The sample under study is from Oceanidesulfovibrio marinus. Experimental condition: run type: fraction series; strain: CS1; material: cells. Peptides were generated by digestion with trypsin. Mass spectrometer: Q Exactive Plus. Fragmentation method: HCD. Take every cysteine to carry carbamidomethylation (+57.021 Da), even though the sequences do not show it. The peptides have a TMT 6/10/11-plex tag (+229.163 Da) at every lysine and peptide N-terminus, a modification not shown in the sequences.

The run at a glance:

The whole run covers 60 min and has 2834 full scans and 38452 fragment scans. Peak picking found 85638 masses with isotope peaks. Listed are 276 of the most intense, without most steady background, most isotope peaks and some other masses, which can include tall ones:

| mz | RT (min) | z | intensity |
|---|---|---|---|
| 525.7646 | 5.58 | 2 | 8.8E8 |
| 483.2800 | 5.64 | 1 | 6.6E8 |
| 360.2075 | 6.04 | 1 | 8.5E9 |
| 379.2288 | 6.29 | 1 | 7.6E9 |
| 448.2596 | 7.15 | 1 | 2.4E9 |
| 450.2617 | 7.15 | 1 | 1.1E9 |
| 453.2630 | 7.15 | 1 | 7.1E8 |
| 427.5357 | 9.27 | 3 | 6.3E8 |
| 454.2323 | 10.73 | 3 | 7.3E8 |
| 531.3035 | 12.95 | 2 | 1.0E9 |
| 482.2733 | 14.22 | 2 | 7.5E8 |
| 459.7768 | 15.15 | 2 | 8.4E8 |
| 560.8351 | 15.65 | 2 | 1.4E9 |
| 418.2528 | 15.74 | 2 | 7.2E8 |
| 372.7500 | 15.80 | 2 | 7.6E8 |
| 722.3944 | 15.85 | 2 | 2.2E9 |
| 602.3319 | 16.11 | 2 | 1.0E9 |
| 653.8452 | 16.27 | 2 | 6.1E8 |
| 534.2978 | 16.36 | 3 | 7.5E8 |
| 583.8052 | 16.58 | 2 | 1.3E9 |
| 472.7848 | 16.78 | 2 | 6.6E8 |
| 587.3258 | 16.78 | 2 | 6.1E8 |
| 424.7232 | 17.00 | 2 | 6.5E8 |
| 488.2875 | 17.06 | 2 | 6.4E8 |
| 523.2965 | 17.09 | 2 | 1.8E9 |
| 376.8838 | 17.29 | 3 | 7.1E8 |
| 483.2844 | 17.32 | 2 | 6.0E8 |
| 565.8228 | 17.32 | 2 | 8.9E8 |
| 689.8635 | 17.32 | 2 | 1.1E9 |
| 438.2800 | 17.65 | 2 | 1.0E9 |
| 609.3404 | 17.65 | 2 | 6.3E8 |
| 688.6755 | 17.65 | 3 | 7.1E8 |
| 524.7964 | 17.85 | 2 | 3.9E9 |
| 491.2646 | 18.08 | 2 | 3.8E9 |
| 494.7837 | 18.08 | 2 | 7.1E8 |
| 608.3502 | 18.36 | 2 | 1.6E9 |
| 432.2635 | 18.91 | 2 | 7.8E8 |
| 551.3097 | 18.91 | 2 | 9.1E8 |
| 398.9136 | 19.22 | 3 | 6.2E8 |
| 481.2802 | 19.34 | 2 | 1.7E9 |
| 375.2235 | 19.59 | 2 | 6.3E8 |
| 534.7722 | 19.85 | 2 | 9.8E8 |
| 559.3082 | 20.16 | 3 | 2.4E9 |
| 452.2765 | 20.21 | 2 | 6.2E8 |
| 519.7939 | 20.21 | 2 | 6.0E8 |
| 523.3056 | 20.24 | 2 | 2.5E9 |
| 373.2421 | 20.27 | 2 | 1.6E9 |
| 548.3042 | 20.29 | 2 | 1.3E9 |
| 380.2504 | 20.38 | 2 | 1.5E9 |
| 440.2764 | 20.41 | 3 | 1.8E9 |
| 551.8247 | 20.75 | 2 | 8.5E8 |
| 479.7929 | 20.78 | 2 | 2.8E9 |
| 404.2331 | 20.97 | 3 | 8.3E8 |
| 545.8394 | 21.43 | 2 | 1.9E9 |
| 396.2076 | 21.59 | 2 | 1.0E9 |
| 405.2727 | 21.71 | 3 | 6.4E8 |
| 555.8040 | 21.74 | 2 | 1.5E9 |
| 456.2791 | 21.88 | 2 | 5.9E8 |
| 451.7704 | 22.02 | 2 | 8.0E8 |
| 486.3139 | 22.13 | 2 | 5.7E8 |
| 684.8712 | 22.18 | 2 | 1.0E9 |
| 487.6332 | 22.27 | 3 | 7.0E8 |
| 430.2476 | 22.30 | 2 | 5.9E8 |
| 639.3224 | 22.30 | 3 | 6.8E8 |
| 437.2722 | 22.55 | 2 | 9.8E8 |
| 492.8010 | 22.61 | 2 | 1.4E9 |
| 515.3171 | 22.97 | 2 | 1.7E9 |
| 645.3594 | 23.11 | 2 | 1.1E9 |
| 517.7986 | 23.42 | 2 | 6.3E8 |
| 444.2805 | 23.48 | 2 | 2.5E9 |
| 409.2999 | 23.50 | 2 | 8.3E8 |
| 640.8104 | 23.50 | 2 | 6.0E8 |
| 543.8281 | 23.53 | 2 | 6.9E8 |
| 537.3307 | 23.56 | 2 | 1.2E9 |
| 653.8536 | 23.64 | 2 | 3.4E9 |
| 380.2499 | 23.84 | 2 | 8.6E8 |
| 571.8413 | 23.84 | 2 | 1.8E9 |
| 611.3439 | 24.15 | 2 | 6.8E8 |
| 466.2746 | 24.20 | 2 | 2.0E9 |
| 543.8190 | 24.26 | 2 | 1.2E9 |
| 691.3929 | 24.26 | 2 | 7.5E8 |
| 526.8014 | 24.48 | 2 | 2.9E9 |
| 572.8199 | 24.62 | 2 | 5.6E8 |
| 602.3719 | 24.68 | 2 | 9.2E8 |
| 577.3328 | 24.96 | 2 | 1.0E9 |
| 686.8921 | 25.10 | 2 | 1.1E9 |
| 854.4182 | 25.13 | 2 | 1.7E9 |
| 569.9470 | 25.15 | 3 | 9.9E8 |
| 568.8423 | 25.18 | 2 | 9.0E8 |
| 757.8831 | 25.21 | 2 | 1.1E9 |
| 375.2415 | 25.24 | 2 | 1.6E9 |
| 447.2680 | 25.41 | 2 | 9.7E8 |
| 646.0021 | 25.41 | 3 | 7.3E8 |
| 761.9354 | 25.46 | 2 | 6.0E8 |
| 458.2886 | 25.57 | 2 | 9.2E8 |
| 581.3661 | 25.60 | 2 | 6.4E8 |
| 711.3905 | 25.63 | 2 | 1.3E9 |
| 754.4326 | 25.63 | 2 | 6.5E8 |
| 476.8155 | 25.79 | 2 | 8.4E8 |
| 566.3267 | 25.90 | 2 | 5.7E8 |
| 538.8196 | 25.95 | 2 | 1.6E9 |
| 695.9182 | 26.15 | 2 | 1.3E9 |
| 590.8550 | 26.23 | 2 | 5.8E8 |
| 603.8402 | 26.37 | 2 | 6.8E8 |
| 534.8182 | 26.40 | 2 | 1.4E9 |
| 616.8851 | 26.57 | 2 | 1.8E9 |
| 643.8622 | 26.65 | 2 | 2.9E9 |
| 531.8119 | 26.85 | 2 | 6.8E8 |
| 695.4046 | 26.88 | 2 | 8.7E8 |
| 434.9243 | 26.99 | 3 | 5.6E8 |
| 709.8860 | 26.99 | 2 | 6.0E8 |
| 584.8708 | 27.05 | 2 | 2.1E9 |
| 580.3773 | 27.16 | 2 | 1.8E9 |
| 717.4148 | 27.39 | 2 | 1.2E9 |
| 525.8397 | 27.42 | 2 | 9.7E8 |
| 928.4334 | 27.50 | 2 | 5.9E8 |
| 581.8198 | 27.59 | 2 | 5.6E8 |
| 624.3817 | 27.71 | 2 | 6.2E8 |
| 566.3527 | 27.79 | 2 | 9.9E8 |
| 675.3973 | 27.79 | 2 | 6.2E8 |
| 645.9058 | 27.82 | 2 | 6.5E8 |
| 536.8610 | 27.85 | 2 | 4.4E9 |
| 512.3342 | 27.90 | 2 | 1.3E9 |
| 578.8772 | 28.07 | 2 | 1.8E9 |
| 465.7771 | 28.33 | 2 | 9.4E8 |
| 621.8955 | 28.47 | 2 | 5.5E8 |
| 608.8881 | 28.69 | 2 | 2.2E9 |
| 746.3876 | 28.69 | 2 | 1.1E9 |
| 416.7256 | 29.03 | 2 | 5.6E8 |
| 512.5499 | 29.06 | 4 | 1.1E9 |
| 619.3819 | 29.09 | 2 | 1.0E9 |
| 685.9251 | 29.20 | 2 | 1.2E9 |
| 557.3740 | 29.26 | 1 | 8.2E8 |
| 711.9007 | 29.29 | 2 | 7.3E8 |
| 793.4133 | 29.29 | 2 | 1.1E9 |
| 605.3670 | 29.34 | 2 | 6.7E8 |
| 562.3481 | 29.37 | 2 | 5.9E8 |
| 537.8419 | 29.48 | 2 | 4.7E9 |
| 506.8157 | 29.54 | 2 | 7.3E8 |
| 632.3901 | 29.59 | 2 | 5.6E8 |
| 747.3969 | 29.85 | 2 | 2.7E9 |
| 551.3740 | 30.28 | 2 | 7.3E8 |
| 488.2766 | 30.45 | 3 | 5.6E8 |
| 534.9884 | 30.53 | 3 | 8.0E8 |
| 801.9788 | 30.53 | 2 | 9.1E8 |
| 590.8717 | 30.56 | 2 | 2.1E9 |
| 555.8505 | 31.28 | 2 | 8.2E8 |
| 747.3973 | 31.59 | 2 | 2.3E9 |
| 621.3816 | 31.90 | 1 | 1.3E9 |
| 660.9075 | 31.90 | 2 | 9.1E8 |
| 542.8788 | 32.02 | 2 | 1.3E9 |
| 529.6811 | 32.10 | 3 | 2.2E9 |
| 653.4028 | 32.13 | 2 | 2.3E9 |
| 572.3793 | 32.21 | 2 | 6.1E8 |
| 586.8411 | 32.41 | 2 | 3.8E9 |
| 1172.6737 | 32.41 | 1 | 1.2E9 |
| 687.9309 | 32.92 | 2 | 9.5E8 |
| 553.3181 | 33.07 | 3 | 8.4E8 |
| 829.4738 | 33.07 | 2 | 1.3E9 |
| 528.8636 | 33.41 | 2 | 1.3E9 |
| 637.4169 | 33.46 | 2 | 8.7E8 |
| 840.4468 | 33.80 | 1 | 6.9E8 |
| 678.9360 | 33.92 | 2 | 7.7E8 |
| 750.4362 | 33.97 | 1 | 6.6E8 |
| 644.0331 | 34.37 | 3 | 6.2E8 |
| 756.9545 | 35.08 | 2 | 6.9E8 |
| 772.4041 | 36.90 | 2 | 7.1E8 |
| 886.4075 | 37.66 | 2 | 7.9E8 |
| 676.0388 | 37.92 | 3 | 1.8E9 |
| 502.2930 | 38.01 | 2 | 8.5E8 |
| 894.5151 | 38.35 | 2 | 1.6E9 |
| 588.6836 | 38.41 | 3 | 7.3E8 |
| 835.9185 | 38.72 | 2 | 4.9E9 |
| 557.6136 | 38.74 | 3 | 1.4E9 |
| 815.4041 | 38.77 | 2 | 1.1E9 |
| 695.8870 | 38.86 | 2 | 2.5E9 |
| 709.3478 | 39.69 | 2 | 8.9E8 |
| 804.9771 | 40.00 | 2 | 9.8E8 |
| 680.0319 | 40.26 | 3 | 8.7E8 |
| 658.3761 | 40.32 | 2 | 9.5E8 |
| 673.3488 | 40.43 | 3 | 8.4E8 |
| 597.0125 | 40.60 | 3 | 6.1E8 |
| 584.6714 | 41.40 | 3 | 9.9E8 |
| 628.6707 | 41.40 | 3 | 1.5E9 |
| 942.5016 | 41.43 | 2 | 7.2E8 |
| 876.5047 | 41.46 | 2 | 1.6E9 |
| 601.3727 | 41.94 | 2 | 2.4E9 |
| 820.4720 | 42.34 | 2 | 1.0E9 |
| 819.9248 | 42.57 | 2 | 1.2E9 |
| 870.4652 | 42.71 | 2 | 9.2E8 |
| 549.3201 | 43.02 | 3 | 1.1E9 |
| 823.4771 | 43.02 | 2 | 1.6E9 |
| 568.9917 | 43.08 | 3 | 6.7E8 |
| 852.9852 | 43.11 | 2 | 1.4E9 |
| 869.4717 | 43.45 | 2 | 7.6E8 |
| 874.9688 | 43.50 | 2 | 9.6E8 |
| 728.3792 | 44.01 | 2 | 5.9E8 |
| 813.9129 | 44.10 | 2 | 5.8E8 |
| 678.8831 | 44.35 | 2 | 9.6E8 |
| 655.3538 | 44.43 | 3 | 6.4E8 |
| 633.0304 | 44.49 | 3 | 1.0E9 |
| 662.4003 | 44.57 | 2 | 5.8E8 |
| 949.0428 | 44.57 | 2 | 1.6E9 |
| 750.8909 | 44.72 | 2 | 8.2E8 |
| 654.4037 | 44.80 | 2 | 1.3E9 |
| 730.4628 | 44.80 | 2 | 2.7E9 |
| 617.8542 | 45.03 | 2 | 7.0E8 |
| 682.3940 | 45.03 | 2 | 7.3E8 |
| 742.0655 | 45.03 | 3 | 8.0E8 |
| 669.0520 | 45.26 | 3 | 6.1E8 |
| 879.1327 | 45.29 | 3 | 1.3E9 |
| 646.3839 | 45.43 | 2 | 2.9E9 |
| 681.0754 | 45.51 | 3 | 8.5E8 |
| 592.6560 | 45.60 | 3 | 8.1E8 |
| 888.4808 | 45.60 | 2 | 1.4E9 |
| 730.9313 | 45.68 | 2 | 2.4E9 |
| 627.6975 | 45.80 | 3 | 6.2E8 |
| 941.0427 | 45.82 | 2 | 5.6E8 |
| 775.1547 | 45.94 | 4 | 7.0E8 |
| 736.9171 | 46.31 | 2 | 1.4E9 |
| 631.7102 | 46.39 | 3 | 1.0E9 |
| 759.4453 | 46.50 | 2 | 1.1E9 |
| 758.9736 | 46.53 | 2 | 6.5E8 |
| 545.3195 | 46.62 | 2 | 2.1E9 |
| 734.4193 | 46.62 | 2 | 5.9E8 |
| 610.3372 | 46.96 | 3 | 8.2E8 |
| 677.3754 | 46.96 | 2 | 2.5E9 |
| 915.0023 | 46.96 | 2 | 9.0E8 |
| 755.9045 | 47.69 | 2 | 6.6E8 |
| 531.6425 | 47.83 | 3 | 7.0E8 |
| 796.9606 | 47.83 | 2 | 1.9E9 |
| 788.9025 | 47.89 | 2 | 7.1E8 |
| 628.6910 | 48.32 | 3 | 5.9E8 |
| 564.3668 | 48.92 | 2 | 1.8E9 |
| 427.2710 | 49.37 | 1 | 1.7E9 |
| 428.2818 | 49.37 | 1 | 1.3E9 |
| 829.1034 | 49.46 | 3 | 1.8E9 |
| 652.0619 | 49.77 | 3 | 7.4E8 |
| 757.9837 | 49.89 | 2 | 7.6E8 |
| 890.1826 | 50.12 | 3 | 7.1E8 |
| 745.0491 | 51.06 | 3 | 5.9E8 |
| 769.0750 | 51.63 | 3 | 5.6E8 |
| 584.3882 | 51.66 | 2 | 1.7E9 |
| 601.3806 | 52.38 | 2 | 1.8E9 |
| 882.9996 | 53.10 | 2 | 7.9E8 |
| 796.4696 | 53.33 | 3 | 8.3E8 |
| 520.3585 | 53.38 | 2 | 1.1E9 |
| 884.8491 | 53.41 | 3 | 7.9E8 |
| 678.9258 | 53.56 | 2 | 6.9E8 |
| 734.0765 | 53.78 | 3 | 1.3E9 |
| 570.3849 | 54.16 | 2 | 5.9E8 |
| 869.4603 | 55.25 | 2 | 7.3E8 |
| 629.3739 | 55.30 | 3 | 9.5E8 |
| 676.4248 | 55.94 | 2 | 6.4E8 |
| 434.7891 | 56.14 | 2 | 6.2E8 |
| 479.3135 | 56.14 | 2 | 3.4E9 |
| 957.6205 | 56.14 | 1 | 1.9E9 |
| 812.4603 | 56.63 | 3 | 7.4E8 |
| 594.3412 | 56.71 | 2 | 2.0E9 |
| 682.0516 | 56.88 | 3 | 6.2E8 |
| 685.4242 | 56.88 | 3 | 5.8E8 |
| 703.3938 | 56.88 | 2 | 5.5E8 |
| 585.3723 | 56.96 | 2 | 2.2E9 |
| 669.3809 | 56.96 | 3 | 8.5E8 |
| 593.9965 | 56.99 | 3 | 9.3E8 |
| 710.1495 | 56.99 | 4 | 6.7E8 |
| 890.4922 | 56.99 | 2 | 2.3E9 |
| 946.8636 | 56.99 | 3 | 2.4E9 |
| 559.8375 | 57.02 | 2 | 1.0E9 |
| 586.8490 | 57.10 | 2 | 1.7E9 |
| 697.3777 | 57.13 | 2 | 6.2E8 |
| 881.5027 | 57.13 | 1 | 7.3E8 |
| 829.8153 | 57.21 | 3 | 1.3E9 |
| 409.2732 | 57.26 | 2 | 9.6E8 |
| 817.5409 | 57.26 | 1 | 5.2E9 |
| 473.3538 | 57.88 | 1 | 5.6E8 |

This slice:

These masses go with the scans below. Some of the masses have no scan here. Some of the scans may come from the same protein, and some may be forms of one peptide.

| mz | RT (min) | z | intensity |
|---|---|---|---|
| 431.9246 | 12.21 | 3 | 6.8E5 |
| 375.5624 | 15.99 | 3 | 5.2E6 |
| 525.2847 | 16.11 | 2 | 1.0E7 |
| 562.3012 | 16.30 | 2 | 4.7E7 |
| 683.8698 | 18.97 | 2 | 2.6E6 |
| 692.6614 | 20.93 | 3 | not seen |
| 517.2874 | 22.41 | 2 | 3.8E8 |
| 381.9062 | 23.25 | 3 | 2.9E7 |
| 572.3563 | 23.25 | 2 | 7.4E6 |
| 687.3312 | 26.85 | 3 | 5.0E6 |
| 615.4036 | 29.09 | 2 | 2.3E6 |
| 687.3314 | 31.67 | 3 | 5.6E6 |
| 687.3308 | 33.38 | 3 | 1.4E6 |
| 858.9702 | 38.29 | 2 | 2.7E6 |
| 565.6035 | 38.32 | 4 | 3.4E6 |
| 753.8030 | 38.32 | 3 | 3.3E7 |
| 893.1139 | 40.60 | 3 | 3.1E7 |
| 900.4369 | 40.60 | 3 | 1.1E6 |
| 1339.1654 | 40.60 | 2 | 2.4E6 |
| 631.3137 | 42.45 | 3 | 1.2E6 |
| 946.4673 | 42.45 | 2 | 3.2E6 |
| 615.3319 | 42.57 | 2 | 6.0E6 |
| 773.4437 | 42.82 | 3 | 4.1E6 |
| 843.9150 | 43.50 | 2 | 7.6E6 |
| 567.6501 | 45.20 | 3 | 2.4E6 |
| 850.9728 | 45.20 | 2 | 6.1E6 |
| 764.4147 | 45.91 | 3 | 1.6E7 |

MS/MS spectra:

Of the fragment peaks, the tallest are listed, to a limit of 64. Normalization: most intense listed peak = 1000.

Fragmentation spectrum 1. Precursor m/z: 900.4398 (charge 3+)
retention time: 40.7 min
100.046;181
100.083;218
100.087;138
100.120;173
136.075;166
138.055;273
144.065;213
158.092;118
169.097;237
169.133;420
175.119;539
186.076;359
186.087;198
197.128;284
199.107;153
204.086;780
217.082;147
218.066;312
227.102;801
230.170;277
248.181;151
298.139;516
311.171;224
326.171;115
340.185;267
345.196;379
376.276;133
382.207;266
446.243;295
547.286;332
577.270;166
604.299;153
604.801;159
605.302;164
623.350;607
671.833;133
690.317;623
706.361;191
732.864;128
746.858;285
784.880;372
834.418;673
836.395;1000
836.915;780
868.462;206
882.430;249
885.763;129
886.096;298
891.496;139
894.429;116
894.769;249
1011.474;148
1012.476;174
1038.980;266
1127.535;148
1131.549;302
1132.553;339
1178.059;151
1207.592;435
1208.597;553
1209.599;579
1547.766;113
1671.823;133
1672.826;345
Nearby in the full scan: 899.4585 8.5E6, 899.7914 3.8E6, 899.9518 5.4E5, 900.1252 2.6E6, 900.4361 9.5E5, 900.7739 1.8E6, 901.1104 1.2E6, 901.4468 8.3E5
Peak assignments: 175.119 is y1 +R | 623.350 is y5 | 882.430 is y8 +GSD | 1011.474 is y9 +E | 1207.592 is y11 +PV | 604.299 is y11^2 | 784.880 is y14^2 +PE(na)I | 1127.535 is y20^2 | 1178.059 is y21^2 +T | 345.196 is b1 +D | 446.243 is b2 +T | 706.361 is b4 +PY | 834.418 is b5 +Q | 1131.549 is b8 +PAE | 158.092 is y1-NH3 | 894.429 is precursor-H2O^3 | 894.769 is precursor-NH3^3 | 298.139 is int PAE | 326.171 is int PVE | 136.075 is Y immonium | 230.170 is intact tag | 604.801 is y11^2+i | 605.302 is y11^2+2i | 1012.476 is y9+i | 1132.553 is b8+i | 1208.597 is y11+i | 1209.599 is y11+2i
Ranked matches:
  DTPYQPAEPEIPVEGSDAYTLR, carrying a sodium ion in place of a proton (+21.982 Da) at an undetermined site, probability 40%

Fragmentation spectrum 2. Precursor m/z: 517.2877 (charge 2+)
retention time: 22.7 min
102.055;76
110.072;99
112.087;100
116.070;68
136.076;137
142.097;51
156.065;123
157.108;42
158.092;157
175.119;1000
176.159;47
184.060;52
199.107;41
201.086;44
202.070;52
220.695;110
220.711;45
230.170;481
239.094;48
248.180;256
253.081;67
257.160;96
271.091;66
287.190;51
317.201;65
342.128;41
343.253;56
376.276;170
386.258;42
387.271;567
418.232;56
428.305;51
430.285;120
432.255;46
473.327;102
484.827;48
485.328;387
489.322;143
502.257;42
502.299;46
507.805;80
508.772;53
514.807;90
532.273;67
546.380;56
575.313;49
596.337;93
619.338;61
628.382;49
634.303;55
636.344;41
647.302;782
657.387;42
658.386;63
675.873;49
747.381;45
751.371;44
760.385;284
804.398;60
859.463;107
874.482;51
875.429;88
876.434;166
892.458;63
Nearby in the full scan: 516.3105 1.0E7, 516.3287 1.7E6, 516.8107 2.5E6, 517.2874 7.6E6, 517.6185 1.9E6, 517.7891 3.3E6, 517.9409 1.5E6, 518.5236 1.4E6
Peak assignments: 175.119 is y1 +R | 387.271 is y3 +LV | 502.299 is y4 +D | 747.381 is y6 +MN | 287.190 is b1 +G | 418.232 is b2 +M | 532.273 is b3 +N | 647.302 is b4 +D | 760.385 is b5 +L | 157.108 is y1-H2O | 158.092 is y1-NH3 | 257.160 is y2-NH3 | 508.772 is precursor-NH3^2 | 112.087 is R-NH3 immonium | 230.170 is intact tag
Ranked matches:
  GMNDLVR, probability 99%

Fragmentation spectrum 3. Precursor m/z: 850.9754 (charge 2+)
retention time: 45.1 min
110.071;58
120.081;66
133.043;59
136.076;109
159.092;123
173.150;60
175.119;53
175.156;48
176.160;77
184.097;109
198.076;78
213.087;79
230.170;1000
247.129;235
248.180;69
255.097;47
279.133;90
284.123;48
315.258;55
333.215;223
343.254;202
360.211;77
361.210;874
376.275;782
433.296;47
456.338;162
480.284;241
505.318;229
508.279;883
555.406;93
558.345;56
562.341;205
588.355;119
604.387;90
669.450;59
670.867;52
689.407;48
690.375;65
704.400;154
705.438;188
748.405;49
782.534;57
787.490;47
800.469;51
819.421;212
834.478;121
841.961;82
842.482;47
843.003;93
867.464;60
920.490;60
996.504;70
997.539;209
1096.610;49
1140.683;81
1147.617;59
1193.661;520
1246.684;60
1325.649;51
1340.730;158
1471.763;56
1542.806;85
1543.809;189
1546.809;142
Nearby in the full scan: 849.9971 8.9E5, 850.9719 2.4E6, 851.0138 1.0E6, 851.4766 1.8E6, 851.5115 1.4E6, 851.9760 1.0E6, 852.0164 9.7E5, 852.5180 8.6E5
Peak assignments: 376.275 is y1 +K | 505.318 is y2 +E | 604.387 is y3 +V | 705.438 is y4 +T | 834.478 is y5 +E | 997.539 is y6 +Y | 1096.610 is y7 +V | 1193.661 is y8 +P | 1340.730 is y9 +F | 670.867 is y9^2 | 361.210 is b1 +M | 508.279 is b2 +F | 704.400 is b4 +PV | 867.464 is b5 +Y | 996.504 is b6 +E | 333.215 is a1 | 480.284 is a2 | 841.961 is precursor-H2O^2 | 120.081 is F immonium | 136.076 is Y immonium | 230.170 is intact tag
Ranked matches:
  MFPVYETVEK, probability 99%
Probably mixed in: SLQLEIVTPDK/2 at m/z 851.02, with 558.345 is b3 | 588.355 is y3 | 689.407 is y4 | 800.469 is b5

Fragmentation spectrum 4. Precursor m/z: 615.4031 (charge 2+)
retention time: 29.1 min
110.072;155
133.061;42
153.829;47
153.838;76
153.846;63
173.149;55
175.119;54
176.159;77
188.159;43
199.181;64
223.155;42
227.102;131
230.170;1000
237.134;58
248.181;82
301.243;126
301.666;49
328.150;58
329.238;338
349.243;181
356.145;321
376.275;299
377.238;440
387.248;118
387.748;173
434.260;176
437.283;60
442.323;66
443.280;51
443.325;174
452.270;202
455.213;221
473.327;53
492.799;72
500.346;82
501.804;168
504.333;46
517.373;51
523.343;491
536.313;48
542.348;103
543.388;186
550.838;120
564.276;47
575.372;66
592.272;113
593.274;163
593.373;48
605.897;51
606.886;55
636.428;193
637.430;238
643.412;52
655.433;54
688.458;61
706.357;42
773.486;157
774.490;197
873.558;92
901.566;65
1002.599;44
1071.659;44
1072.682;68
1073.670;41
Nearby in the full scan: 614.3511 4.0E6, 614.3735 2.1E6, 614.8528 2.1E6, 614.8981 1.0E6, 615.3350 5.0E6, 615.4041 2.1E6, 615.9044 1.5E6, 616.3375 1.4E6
Peak assignments: 376.275 is y1 +K | 504.333 is y2 +Q | 575.372 is y3 +A | 688.458 is y4 +I | 901.566 is y6 +NV | 329.238 is b1 +V | 443.280 is b2 +N | 542.348 is b3 +V | 655.433 is b4 +I | 301.243 is a1 | 606.886 is precursor-NH3^2 | 230.170 is intact tag
Ranked matches:
  VNVIAQK, probability 99%

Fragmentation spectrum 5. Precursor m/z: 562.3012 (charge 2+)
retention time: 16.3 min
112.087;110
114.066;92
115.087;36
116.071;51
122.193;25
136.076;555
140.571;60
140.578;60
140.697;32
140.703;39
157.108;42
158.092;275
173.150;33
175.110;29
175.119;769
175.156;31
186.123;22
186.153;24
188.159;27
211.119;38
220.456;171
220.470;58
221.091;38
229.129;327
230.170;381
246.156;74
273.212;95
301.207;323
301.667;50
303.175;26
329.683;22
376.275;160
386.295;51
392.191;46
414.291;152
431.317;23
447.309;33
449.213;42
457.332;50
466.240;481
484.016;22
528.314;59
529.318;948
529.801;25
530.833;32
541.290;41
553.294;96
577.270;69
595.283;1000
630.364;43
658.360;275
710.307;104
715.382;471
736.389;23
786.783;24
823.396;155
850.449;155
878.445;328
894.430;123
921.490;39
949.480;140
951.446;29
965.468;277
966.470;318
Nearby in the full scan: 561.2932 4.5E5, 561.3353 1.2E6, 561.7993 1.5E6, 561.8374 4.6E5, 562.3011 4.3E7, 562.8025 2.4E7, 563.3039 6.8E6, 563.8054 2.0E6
Peak assignments: 175.119 is y1 +R | 246.156 is y2 +A | 466.240 is y4 +GY | 595.283 is y5 +E | 710.307 is y6 +D | 823.396 is y7 +I | 301.207 is b1 +A | 414.291 is b2 +I | 529.318 is b3 +D | 658.360 is b4 +E | 715.382 is b5 +G | 878.445 is b6 +Y | 949.480 is b7 +A | 157.108 is y1-H2O | 158.092 is y1-NH3 | 229.129 is y2-NH3 | 392.191 is y3-NH3 | 449.213 is y4-NH3 | 577.270 is y5-H2O | 273.212 is a1 | 386.295 is a2 | 630.364 is a4 | 850.449 is a6 | 921.490 is a7 | 553.294 is precursor-H2O^2 | 221.091 is int GY | 112.087 is R-NH3 immonium | 136.076 is Y immonium | 230.170 is intact tag
Ranked matches:
  AIDEGYAR, probability 99%

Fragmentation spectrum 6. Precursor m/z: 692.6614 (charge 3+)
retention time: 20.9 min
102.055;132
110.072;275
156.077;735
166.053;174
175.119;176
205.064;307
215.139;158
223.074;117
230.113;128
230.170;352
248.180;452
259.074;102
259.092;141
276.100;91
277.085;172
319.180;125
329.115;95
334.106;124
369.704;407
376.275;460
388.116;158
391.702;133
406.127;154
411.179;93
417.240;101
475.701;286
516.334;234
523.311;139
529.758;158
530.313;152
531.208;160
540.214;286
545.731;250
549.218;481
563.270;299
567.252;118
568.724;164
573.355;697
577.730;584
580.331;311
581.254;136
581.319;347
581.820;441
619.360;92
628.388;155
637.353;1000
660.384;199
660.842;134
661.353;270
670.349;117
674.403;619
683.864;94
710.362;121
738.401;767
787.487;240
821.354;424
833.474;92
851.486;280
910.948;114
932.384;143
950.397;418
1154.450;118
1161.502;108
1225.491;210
Peak assignments: 376.275 is y1 +K | 523.311 is y2 +M(ox) | 580.331 is y3 +G | 637.353 is y4 +G | 319.180 is y4^2 | 738.401 is y5 +T | 369.704 is y5^2 | 851.486 is y6 +L | 1154.450 is b8 | 1225.491 is b9 +A | 516.334 is y3-CH4SO | 573.355 is y4-CH4SO | 674.403 is y5-CH4SO | 787.487 is y6-CH4SO | 833.474 is y6-H2O | 417.240 is y6-H2O^2 | 102.055 is E immonium | 230.170 is intact tag
Ranked matches:
  DM(diox)AEEEMGALTGGM(ox)K, probability 55%
  DMAEEEM(diox)GALTGGM(ox)K, probability 30%
The fragments leave the site open.

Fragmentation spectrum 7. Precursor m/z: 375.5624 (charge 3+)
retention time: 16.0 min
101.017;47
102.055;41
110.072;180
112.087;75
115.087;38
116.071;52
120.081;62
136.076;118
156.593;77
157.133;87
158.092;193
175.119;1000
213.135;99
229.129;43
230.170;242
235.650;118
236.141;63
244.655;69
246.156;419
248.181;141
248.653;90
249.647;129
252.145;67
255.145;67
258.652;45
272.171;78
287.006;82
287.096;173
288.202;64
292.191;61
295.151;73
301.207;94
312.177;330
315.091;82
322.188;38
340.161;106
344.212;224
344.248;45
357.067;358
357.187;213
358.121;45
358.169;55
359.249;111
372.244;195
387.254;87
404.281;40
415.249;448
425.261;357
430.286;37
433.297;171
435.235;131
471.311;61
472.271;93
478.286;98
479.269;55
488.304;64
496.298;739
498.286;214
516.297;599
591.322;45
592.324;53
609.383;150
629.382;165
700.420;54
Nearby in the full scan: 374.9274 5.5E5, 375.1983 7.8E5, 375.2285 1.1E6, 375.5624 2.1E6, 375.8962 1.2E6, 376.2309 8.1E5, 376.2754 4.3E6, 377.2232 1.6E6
Peak assignments: 175.119 is y1 +R | 312.177 is y2 +H | 156.593 is y2^2 | 425.261 is y3 +L | 213.135 is y3^2 | 496.298 is y4 +A | 248.653 is y4^2 | 609.383 is y5 +I | 344.212 is b1 +N | 415.249 is b2 +A | 516.297 is b3 +T | 629.382 is b4 +I | 700.420 is b5 +A | 158.092 is y1-NH3 | 295.151 is y2-NH3 | 478.286 is y4-H2O | 479.269 is y4-NH3 | 498.286 is b3-H2O | 387.254 is a2 | 488.304 is a3 | 322.188 is int ALH | 110.072 is H immonium | 112.087 is R-NH3 immonium | 230.170 is intact tag
Ranked matches:
  NATIALHR, probability 99%

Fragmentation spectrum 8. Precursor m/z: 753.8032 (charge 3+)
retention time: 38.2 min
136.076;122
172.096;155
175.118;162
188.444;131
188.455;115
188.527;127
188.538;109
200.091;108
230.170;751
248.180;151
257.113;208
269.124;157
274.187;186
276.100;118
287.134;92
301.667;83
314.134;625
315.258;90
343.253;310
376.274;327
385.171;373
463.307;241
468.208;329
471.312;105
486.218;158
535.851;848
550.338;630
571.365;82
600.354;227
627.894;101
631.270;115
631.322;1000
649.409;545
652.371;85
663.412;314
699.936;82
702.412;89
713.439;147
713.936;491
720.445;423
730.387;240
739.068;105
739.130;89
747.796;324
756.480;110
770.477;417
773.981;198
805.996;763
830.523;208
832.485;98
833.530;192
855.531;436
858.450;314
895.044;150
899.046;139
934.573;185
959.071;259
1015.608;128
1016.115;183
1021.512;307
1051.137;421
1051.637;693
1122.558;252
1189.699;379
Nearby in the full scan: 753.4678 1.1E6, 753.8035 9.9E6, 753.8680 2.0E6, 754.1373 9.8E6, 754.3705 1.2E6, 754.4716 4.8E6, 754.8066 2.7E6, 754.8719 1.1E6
Peak assignments: 376.274 is y1 +K | 463.307 is y2 +S | 550.338 is y3 +S | 649.409 is y4 +V | 720.445 is y5 +A | 833.530 is y6 +L | 934.573 is y7 +T | 1189.699 is y10 +PSA | 773.981 is y11^2 +K | 830.523 is y12^2 +I | 895.044 is y13^2 +E | 959.071 is y14^2 +Q | 343.253 is b1 +L | 471.312 is b2 +Q | 600.354 is b3 +E | 713.439 is b4 +I | 535.851 is b5^2 +K | 627.894 is b7^2 +PS | 663.412 is b8^2 +A | 713.936 is b9^2 +T | 770.477 is b10^2 +L | 805.996 is b11^2 +A | 855.531 is b12^2 +V | 899.046 is b13^2 +S | 315.258 is a1 | 747.796 is precursor-H2O^3 | 230.170 is intact tag
Ranked matches:
  LQEIKPSATLAVSSK, probability 99%

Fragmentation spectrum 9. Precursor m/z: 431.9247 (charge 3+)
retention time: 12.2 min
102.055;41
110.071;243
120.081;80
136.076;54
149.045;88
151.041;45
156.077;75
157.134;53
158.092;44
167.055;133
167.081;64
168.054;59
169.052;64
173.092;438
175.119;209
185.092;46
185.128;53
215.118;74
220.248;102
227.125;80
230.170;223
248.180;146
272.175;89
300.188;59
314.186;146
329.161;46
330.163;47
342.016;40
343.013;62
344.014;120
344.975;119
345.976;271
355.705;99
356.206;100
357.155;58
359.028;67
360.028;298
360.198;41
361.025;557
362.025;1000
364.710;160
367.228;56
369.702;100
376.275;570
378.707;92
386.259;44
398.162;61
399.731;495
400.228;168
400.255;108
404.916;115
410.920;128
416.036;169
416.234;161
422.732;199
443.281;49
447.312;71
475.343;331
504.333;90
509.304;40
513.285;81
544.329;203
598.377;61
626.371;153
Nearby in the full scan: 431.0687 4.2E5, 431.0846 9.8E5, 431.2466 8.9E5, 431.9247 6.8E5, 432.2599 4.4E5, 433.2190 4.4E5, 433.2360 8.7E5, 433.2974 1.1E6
Peak assignments: no ion series assigned
Ranked matches: no reliable match

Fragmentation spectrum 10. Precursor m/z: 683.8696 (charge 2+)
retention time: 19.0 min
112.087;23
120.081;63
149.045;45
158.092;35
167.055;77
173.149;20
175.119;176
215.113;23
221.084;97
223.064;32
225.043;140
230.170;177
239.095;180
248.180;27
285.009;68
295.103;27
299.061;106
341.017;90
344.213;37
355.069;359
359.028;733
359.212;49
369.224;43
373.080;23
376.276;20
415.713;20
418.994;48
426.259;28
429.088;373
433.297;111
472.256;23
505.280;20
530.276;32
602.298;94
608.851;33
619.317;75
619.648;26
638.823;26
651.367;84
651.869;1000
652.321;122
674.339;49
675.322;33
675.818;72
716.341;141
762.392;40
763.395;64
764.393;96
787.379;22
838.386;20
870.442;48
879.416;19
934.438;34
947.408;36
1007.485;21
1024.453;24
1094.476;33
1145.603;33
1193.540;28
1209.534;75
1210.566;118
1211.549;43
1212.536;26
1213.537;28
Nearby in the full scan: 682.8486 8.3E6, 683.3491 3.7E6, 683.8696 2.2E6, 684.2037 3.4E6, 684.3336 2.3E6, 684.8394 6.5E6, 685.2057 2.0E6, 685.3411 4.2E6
Peak assignments: 376.276 is y1 +K | 433.297 is y2 +G | 934.438 is b6 | 870.442 is b6-CH4SO | 651.869 is precursor-CH4SO^2 | 230.170 is intact tag
Ranked matches:
  M(ox)AELEDGK, probability 90%

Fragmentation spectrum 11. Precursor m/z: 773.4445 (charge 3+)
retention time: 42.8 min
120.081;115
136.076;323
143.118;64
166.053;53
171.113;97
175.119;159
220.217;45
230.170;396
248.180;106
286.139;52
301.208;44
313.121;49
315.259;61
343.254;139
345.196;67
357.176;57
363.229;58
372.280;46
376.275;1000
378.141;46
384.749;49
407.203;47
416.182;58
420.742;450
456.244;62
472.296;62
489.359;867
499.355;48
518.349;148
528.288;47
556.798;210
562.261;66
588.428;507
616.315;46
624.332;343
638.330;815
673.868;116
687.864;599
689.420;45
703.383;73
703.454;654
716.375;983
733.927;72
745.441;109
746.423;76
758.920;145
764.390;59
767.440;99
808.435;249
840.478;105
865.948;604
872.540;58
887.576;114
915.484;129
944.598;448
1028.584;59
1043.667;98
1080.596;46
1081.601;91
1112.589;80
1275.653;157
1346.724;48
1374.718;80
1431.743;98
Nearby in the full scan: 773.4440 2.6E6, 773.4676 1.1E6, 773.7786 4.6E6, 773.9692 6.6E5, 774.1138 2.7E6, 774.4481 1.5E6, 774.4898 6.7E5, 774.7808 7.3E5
Peak assignments: 376.275 is y1 +K | 489.359 is y2 +I | 588.428 is y3 +V | 703.454 is y4 +D | 887.576 is y6 +LA | 944.598 is y7 +G | 1043.667 is y8 +V | 343.254 is b1 +I | 499.355 is b2 +R | 363.229 is b4^2 +PE | 840.478 is b5 +D | 420.742 is b5^2 | 528.288 is b7^2 +QS | 1112.589 is b8 +G | 556.798 is b8^2 | 1275.653 is b9 +Y | 638.330 is b9^2 | 1374.718 is b10 +V | 687.864 is b10^2 | 1431.743 is b11 +G | 716.375 is b11^2 | 808.435 is b13^2 +LA | 865.948 is b14^2 +D | 915.484 is b15^2 +V | 315.259 is a1 | 1346.724 is a10 | 767.440 is precursor-H2O^3 | 143.118 is int GL-CO | 171.113 is int GL | 286.139 is int ADV | 357.176 is int GLAD | 136.076 is Y immonium | 230.170 is intact tag
Ranked matches:
  IRPEDQSGYVGLADVIK, probability 99%

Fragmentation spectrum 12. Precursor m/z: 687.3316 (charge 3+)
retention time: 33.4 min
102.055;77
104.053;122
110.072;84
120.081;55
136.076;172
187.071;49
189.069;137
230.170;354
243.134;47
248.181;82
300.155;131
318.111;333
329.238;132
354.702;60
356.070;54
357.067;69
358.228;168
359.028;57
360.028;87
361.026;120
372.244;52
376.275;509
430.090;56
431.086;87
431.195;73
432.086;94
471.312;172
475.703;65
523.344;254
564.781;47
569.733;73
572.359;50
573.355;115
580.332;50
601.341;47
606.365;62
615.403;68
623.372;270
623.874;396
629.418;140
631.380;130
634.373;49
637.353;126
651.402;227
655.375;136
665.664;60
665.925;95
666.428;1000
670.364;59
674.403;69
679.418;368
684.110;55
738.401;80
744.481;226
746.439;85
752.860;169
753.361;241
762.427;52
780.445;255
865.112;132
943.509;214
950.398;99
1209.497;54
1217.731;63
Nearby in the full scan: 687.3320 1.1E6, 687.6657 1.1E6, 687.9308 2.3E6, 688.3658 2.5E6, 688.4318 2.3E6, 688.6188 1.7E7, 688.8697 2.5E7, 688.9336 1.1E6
Peak assignments: 376.275 is y1 +K | 580.332 is y3 +GM(ox) | 637.353 is y4 +G | 738.401 is y5 +T | 950.398 is b6 | 1209.497 is b9 +MGA | 573.355 is y4-CH4SO | 674.403 is y5-CH4SO | 102.055 is E immonium | 104.053 is M immonium | 230.170 is intact tag
Ranked matches:
  DM(ox)AEEEMGALTGGM(ox)K, probability 90%

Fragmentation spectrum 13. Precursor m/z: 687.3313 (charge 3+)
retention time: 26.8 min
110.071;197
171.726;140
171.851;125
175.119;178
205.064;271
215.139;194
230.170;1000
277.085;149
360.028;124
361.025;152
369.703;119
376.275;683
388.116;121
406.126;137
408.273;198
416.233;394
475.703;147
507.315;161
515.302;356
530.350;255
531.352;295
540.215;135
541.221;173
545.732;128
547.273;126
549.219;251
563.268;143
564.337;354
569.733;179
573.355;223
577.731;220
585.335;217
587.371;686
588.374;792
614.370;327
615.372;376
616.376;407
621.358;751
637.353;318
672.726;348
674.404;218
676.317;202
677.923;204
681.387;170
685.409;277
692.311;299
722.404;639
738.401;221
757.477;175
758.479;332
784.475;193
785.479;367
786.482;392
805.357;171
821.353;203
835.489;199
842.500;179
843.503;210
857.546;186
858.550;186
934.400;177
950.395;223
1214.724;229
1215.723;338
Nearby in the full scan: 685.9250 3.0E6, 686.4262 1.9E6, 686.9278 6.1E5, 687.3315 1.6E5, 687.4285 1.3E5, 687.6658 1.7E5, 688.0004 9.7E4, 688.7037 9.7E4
Peak assignments: 376.275 is y1 +K | 507.315 is y2 +M | 564.337 is y3 +G | 621.358 is y4 +G | 722.404 is y5 +T | 835.489 is y6 +L | 563.268 is b3 +DM(ox)A | 692.311 is b4 +E | 821.353 is b5 +E | 950.395 is b6 +E | 388.116 is int EEM(ox)-H2O | 406.126 is int EEM(ox) | 230.170 is intact tag
Ranked matches:
  DM(ox)AEEEM(ox)GALTGGMK, probability 99%
Probably mixed in: GEVVAVGPGK/2 at m/z 685.92, with 416.233 is b2 | 515.302 is b3 | 530.350 is y3 | 587.371 is y4 | 614.370 is b4 | 685.409 is b5 | 757.477 is y6 | 784.475 is b6

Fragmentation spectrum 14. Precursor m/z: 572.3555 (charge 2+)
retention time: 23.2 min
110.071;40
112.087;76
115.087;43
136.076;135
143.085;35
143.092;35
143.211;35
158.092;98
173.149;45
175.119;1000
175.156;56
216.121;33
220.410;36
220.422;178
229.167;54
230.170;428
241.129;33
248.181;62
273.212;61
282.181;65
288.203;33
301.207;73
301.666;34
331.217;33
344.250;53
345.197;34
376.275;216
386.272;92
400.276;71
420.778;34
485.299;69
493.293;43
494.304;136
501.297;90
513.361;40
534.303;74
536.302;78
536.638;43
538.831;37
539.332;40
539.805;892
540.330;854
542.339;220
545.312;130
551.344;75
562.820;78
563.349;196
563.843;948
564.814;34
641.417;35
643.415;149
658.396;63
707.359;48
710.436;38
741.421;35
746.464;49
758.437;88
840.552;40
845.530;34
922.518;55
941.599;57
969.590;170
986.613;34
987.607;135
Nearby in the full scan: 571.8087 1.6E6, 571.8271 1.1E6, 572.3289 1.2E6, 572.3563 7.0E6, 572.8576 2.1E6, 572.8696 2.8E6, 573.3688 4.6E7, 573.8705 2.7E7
Peak assignments: 175.119 is y1 +R | 643.415 is y5 | 758.437 is y6 +D | 386.272 is b1 +R | 501.297 is b2 +D | 840.552 is b5 +LLL | 420.778 is b5^2 | 969.590 is b6 +E | 485.299 is b6^2 | 158.092 is y1-NH3 | 710.436 is b4-NH3 | 941.599 is a6 | 563.349 is precursor-H2O^2 | 563.843 is precursor-NH3^2 | 112.087 is R-NH3 immonium | 230.170 is intact tag
Ranked matches:
  RDLLLER, probability 80%

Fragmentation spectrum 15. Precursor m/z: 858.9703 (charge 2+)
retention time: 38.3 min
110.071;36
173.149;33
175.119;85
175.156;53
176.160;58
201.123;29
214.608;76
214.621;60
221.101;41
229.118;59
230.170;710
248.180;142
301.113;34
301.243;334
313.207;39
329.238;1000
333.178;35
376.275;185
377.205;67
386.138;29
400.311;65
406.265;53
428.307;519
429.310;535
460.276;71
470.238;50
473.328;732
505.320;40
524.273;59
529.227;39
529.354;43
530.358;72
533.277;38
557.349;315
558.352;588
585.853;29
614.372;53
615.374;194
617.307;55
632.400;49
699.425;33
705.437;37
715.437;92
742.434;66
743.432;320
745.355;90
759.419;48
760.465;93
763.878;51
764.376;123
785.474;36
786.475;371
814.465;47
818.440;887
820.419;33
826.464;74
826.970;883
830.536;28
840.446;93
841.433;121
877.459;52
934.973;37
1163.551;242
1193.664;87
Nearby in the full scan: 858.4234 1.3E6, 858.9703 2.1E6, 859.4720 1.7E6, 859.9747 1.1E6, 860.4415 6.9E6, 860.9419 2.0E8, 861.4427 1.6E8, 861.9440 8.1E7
Relative to scan 3, this peptide measures about 15.99 Da heavier. The peaks in common include scan 3's y1, y2, y4 and y8. Shifted by that mass: scan 3's b1 to 377.205, b2 to 524.273.
Peak assignments: 376.275 is y1 +K | 505.320 is y2 +E | 705.437 is y4 +TV | 1193.664 is y8 | 377.205 is b1 +M(ox) | 524.273 is b2 +F | 460.276 is b2-CH4SO | 826.970 is precursor-CH4SO^2 | 230.170 is intact tag
Ranked matches:
  M(ox)FPVYETVEK, probability 90%

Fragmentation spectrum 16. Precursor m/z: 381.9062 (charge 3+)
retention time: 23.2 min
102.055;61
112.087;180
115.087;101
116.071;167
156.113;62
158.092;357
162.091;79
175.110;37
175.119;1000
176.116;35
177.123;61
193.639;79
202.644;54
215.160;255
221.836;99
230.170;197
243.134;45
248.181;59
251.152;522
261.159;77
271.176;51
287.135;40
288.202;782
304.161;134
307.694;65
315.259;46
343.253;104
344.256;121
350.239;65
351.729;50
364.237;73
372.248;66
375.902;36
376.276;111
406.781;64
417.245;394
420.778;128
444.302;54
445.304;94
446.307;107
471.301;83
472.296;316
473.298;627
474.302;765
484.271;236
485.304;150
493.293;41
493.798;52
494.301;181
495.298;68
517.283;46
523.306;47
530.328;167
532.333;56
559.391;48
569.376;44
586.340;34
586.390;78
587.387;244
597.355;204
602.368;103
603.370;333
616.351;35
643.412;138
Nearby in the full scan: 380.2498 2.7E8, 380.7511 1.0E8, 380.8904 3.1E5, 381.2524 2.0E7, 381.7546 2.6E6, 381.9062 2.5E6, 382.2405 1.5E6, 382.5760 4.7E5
Peak assignments: 175.119 is y1 +R | 304.161 is y2 +E | 417.245 is y3 +L | 530.328 is y4 +L | 643.412 is y5 +L | 193.639 is b1^2 +R | 251.152 is b2^2 +D | 307.694 is b3^2 +L | 364.237 is b4^2 +L | 420.778 is b5^2 +L | 485.304 is b6^2 +E | 158.092 is y1-NH3 | 287.135 is y2-NH3 | 484.271 is b2-NH3 | 597.355 is b3-NH3 | 473.298 is a2 | 586.390 is a3 | 375.902 is precursor-H2O^3 | 243.134 is int LE | 102.055 is E immonium | 112.087 is R-NH3 immonium | 230.170 is intact tag
Ranked matches:
  RDLLLER, probability 99%

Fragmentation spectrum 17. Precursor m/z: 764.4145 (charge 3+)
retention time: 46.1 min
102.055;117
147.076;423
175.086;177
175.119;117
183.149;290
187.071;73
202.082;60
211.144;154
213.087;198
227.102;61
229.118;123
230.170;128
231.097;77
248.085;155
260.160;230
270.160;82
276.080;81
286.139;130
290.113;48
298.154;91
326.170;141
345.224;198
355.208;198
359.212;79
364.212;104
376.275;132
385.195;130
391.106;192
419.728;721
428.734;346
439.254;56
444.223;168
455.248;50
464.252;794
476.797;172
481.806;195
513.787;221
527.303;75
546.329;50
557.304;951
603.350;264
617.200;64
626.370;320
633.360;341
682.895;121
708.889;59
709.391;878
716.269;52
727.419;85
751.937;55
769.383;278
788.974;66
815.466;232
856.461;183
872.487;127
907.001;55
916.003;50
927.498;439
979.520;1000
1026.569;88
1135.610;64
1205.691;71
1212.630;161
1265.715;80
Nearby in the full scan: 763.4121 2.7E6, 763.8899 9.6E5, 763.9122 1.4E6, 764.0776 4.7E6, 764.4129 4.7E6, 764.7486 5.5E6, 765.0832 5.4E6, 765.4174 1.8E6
Peak assignments: 175.119 is y1 +R | 345.224 is y3 +AV | 557.304 is y5 +PD | 769.383 is y7 +PD | 385.195 is y7^2 | 979.520 is y9 +PL | 1135.610 is y11 +GV | 359.212 is b1 +E | 527.303 is b3 +PA | 626.370 is b4 +V | 727.419 is b5 +T | 856.461 is b6 +E | 927.498 is b7 +A | 1026.569 is b8 +V | 1212.630 is b10 +EG | 286.139 is int VEG | 326.170 is int LPD | 102.055 is E immonium | 230.170 is intact tag
Ranked matches:
  EPAVTEAVEGVPLPDPDAVR isolated at M+1, probability 99%

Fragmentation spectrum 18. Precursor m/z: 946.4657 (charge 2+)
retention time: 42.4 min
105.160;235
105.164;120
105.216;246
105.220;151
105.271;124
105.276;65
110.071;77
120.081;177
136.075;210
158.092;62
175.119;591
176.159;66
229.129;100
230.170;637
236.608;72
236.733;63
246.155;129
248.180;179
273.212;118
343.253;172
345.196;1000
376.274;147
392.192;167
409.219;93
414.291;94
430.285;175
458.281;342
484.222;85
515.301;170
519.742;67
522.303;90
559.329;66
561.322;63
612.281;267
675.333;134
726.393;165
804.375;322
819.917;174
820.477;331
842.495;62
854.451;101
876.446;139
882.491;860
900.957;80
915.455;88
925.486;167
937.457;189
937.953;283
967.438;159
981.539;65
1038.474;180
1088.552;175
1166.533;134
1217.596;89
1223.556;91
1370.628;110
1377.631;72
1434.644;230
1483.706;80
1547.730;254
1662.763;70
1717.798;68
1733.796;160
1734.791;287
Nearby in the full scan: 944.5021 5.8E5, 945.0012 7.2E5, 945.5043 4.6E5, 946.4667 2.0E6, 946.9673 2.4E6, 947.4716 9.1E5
Peak assignments: 175.119 is y1 +R | 246.155 is y2 +A | 409.219 is y3 +Y | 522.303 is y4 +L | 726.393 is y6 +GF | 854.451 is y7 +Q | 925.486 is y8 +A | 1088.552 is y9 +Y | 1217.596 is y10 +E | 1377.631 is y11 +C | 1434.644 is y12 +G | 1547.730 is y13 +L | 345.196 is b1 +D | 458.281 is b2 +L | 515.301 is b3 +G | 675.333 is b4 +C | 804.375 is b5 +E | 967.438 is b6 +Y | 1038.474 is b7 +A | 1166.533 is b8 +Q | 1223.556 is b9 +G | 1370.628 is b10 +F | 1483.706 is b11 +L | 1717.798 is b13 +YA | 158.092 is y1-NH3 | 229.129 is y2-NH3 | 392.192 is y3-NH3 | 430.285 is a2 | 937.457 is precursor-H2O^2 | 937.953 is precursor-NH3^2 | 120.081 is F immonium | 136.075 is Y immonium | 230.170 is intact tag
Ranked matches:
  DLGCEYAQGFLYAR, probability 99%

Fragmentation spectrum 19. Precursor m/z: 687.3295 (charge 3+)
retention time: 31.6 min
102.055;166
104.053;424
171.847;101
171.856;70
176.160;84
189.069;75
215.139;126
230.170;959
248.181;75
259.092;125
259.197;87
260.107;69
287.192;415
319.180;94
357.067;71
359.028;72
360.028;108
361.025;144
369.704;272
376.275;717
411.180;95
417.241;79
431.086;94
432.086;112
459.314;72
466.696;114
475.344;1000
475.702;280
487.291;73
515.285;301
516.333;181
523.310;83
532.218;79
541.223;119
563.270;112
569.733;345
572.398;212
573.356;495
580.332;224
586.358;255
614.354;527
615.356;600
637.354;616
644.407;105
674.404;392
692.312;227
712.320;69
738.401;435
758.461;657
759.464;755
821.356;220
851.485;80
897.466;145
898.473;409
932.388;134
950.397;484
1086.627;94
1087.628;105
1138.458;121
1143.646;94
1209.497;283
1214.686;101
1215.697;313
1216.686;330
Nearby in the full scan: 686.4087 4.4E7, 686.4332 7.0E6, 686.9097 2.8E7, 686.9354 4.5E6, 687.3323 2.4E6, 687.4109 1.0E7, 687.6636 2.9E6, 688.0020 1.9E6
Same precursor as scan 13, but 5 min later. A modification may sit on another residue here, which would move the fragments between the two sites. The peaks in common include scan 13's b3, b4, b5, b6 and y1.
Peak assignments: 376.275 is y1 +K | 523.310 is y2 +M(ox) | 580.332 is y3 +G | 637.354 is y4 +G | 319.180 is y4^2 | 738.401 is y5 +T | 369.704 is y5^2 | 851.485 is y6 +L | 563.270 is b3 +DM(ox)A | 692.312 is b4 +E | 821.356 is b5 +E | 950.397 is b6 +E | 1138.458 is b8 +MG | 1209.497 is b9 +A | 459.314 is y2-CH4SO | 516.333 is y3-CH4SO | 573.356 is y4-CH4SO | 674.404 is y5-CH4SO | 417.241 is y6-H2O^2 | 932.388 is b6-H2O | 260.107 is int MGA | 102.055 is E immonium | 104.053 is M immonium | 230.170 is intact tag
Ranked matches:
  DM(ox)AEEEMGALTGGM(ox)K, probability 99%

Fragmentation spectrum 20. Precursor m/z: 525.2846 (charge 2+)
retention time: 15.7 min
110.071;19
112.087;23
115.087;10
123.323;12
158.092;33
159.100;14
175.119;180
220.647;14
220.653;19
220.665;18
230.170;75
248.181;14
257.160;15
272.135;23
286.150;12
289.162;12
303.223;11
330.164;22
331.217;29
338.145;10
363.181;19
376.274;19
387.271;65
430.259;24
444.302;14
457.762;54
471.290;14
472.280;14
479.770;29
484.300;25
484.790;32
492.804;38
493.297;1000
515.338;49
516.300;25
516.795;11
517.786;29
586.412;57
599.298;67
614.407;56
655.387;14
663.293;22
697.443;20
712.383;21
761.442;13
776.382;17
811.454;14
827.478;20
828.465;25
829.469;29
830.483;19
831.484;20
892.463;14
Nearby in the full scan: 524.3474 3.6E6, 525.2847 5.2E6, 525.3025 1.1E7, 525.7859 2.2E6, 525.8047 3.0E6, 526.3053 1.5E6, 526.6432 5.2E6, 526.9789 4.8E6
Against scan 2, the neutral mass is about 15.99 Da heavier. Recurring here: that scan's y1 and y3. Shifted by that mass: scan 2's b4 to 663.293, b5 to 776.382.
Peak assignments: 175.119 is y1 +R | 387.271 is y3 +LV | 663.293 is b4 | 776.382 is b5 +L | 158.092 is y1-NH3 | 257.160 is y2-NH3 | 599.298 is b4-CH4SO | 712.383 is b5-CH4SO | 811.454 is b6-CH4SO | 112.087 is R-NH3 immonium | 230.170 is intact tag
Ranked matches:
  GM(ox)NDLVR, probability 90%

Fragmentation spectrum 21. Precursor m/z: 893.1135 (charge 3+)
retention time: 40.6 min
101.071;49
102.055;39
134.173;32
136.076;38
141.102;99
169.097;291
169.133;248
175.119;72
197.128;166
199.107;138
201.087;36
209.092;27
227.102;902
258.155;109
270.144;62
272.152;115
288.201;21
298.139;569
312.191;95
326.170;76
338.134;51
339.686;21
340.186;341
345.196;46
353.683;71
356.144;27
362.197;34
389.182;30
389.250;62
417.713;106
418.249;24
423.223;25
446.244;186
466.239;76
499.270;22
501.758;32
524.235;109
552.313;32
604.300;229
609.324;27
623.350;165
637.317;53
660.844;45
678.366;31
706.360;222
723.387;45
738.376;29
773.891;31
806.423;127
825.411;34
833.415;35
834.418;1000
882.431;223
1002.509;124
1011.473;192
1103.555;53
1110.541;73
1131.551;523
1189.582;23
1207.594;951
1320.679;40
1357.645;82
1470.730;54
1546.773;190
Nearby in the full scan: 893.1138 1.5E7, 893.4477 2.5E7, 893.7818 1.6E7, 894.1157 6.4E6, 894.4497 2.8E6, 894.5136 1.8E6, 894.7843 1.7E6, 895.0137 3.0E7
Peak assignments: 175.119 is y1 +R | 288.201 is y2 +L | 389.250 is y3 +T | 552.313 is y4 +Y | 623.350 is y5 +A | 738.376 is y6 +D | 825.411 is y7 +S | 882.431 is y8 +G | 1011.473 is y9 +E | 1110.541 is y10 +V | 1207.594 is y11 +P | 604.300 is y11^2 | 1320.679 is y12 +I | 660.844 is y12^2 | 1546.773 is y14 +PE | 773.891 is y14^2 | 345.196 is b1 +D | 446.244 is b2 +T | 706.360 is b4 +PY | 834.418 is b5 +Q | 1002.509 is b7 +PA | 1131.551 is b8 +E | 1357.645 is b10 +PE | 1470.730 is b11 +I | 1189.582 is y11-H2O | 418.249 is a2 | 678.366 is a4 | 806.423 is a5 | 1103.555 is a8 | 141.102 is int PA-CO | 169.097 is int PA | 169.133 is int PV-CO | 197.128 is int PV | 199.107 is int TP | 201.087 is int AE | 209.092 is int EP-H2O | 227.102 is int EP | 298.139 is int PAE | 326.170 is int PVE | 338.134 is int EPE-H2O | 340.186 is int PEI | 356.144 is int EPE | 389.182 is int PYQ | 524.235 is int PAEPE | 637.317 is int PAEPEI | 101.071 is Q immonium | 102.055 is E immonium | 136.076 is Y immonium
Ranked matches:
  DTPYQPAEPEIPVEGSDAYTLR, probability 99%

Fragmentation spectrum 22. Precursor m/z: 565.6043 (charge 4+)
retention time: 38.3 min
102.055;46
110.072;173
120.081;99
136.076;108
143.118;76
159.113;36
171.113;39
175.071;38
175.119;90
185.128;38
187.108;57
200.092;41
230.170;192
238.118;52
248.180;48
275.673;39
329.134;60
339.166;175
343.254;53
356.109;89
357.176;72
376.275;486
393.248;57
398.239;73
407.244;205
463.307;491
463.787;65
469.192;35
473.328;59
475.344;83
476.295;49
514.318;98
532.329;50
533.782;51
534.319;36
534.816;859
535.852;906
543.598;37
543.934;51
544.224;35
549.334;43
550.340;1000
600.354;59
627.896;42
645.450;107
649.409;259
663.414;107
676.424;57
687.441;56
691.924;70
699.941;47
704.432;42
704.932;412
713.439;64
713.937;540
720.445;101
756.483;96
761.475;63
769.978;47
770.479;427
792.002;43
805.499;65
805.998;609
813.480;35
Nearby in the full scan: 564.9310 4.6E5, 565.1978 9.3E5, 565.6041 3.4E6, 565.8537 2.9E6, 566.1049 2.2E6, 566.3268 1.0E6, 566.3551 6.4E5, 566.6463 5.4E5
Same neutral mass as scan 8, in a different charge state and at about the same time. Recurring here: scan 8's b9^2, b10^2, b11^2, y1, y2, y3, y4 and y5.
Peak assignments: 376.275 is y1 +K | 463.307 is y2 +S | 550.340 is y3 +S | 275.673 is y3^2 | 649.409 is y4 +V | 720.445 is y5 +A | 343.254 is b1 +L | 600.354 is b3 +QE | 713.439 is b4 +I | 535.852 is b5^2 +K | 627.896 is b7^2 +PS | 663.414 is b8^2 +A | 713.937 is b9^2 +T | 770.479 is b10^2 +L | 805.998 is b11^2 +A | 532.329 is y3-H2O | 704.932 is b9-H2O^2 | 761.475 is b10-H2O^2 | 143.118 is int AV-CO | 159.113 is int VS-CO | 171.113 is int AV | 175.071 is int SS | 185.128 is int LA | 187.108 is int VS | 357.176 is int PSAT | 102.055 is E immonium | 230.170 is intact tag
Ranked matches:
  LQEIKPSATLAVSSK, probability 99%

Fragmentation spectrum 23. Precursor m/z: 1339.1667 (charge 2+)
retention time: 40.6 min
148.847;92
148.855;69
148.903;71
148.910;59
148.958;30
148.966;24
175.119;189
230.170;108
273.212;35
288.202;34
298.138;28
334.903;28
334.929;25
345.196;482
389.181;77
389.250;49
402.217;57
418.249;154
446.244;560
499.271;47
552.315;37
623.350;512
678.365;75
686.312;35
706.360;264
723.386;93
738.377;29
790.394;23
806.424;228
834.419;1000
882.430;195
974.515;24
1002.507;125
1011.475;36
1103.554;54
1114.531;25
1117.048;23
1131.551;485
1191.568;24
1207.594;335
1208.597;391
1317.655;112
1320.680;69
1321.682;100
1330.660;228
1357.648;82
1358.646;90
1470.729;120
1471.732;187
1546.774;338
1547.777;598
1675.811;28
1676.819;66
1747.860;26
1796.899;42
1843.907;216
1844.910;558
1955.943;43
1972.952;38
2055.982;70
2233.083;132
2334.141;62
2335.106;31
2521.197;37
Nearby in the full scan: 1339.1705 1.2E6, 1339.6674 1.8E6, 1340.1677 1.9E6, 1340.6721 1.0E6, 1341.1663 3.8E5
Same neutral mass as scan 21, at another charge and at about the same time. Recurring here: scan 21's y4, y5, y6, y8, y9, y11, y12 and y14.
Peak assignments: 175.119 is y1 +R | 288.202 is y2 +L | 389.250 is y3 +T | 552.315 is y4 +Y | 623.350 is y5 +A | 738.377 is y6 +D | 882.430 is y8 +GS | 1011.475 is y9 +E | 1207.594 is y11 +PV | 1320.680 is y12 +I | 1546.774 is y14 +PE | 1675.811 is y15 +E | 1843.907 is y17 +PA | 345.196 is b1 +D | 446.244 is b2 +T | 706.360 is b4 +PY | 834.419 is b5 +Q | 1002.507 is b7 +PA | 1131.551 is b8 +E | 1357.648 is b10 +PE | 1470.729 is b11 +I | 1114.531 is b8-NH3 | 418.249 is a2 | 678.365 is a4 | 806.424 is a5 | 974.515 is a7 | 1103.554 is a8 | 1330.660 is precursor-NH3^2 | 298.138 is int PAE | 389.181 is int PYQ | 686.312 is int PYQPAE | 230.170 is intact tag | 1208.597 is y11+i | 1321.682 is y12+i | 1358.646 is b10+i | 1471.732 is b11+i | 1547.777 is y14+i
Ranked matches:
  DTPYQPAEPEIPVEGSDAYTLR, probability 99%

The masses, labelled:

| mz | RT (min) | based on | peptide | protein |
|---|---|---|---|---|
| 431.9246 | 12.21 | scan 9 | not assigned | - |
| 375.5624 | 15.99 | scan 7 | NATIALHR | EAL domain-containing protein (A0A6P1ZLF3) |
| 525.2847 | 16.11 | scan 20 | GM(ox)NDLVR | Nucleoid-associated protein DQK91_10165 (A0A6P1ZI40) |
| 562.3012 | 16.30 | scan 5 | AIDEGYAR | Pyridoxal phosphate-dependent aminotransferase (A0ABX6NHG1) |
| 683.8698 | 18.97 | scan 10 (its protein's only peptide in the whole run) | M(ox)AELEDGK | Metal ABC transporter permease (A0ABX6NDX5) (rests on one peptide) |
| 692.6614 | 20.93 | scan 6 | DM(diox)AEEEMGALTGGM(ox)K (site uncertain) | Nucleoid-associated protein DQK91_10165 (A0A6P1ZI40) |
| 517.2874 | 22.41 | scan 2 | GMNDLVR | Nucleoid-associated protein DQK91_10165 (A0A6P1ZI40) |
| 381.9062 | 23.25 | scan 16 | RDLLLER | Pyridoxal phosphate-dependent aminotransferase (A0ABX6NHG1) |
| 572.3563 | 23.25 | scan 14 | RDLLLER (uncertain) | Pyridoxal phosphate-dependent aminotransferase (A0ABX6NHG1), if the peptide is right |
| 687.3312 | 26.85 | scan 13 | DM(ox)AEEEM(ox)GALTGGMK | Nucleoid-associated protein DQK91_10165 (A0A6P1ZI40) |
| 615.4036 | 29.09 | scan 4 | VNVIAQK | Pyridoxal phosphate-dependent aminotransferase (A0ABX6NHG1) |
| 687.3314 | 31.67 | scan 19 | DM(ox)AEEEMGALTGGM(ox)K | Nucleoid-associated protein DQK91_10165 (A0A6P1ZI40) |
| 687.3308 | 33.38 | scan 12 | DM(ox)AEEEMGALTGGM(ox)K | Nucleoid-associated protein DQK91_10165 (A0A6P1ZI40) |
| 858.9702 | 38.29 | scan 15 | M(ox)FPVYETVEK | Anti-sigma factor antagonist (A0A6P1ZM65) |
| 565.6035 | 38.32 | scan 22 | LQEIKPSATLAVSSK | Pyridoxal phosphate-dependent aminotransferase (A0ABX6NHG1) |
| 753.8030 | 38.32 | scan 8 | LQEIKPSATLAVSSK | Pyridoxal phosphate-dependent aminotransferase (A0ABX6NHG1) |
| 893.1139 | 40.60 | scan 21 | DTPYQPAEPEIPVEGSDAYTLR | Anti-sigma factor antagonist (A0A6P1ZM65) |
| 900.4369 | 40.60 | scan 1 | DTPYQPAEPEIPVEGSDAYTLR with a sodium ion in place of a proton (+21.982 Da) (unlocalised) (only a guess) | Anti-sigma factor antagonist (A0A6P1ZM65), if the peptide is right |
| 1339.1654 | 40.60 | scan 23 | DTPYQPAEPEIPVEGSDAYTLR | Anti-sigma factor antagonist (A0A6P1ZM65) |
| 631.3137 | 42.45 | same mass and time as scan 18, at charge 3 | DLGCEYAQGFLYAR | EAL domain-containing protein (A0A6P1ZLF3) |
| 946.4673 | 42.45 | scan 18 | DLGCEYAQGFLYAR | EAL domain-containing protein (A0A6P1ZLF3) |
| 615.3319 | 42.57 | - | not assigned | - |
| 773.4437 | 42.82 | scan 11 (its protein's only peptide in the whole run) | IRPEDQSGYVGLADVIK | Collagenase-like protease, PrtC family (A0ABX6NIU3) (rests on one peptide) |
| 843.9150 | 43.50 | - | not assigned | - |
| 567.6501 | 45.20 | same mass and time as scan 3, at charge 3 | MFPVYETVEK | Anti-sigma factor antagonist (A0A6P1ZM65) |
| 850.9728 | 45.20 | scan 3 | MFPVYETVEK | Anti-sigma factor antagonist (A0A6P1ZM65) |
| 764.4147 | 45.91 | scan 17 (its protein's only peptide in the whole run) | EPAVTEAVEGVPLPDPDAVR isolated at M+1 | DNA polymerase III subunit delta (A0ABX6NI58) (rests on one peptide) |

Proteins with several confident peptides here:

- Scans 2, 6, 12, 13, 19 and 20: 2 peptides of Nucleoid-associated protein DQK91_10165 (DQK91_10165, A0A6P1ZI40). These scans cover residues 3-9 and 84-98 of its 103 residues.
- Scans 3, 15, 21 and 23: 2 peptides of Anti-sigma factor antagonist (DQK91_01425, A0A6P1ZM65). These scans cover residues 25-46 and 140-149 of its 157 residues. Scan 1 may belong here too.
- Scans 4, 5, 8, 16 and 22: 4 peptides of Pyridoxal phosphate-dependent aminotransferase (E8L03_14165, A0ABX6NHG1). These scans cover residues 7-21, 55-62, 270-276 and 300-306 of its 391 residues. Scan 14 may belong here too.
- Scans 7 and 18: 2 peptides of EAL domain-containing protein (DQK91_01495, A0A6P1ZLF3). These scans cover residues 585-592 and 843-856 of its 871 residues.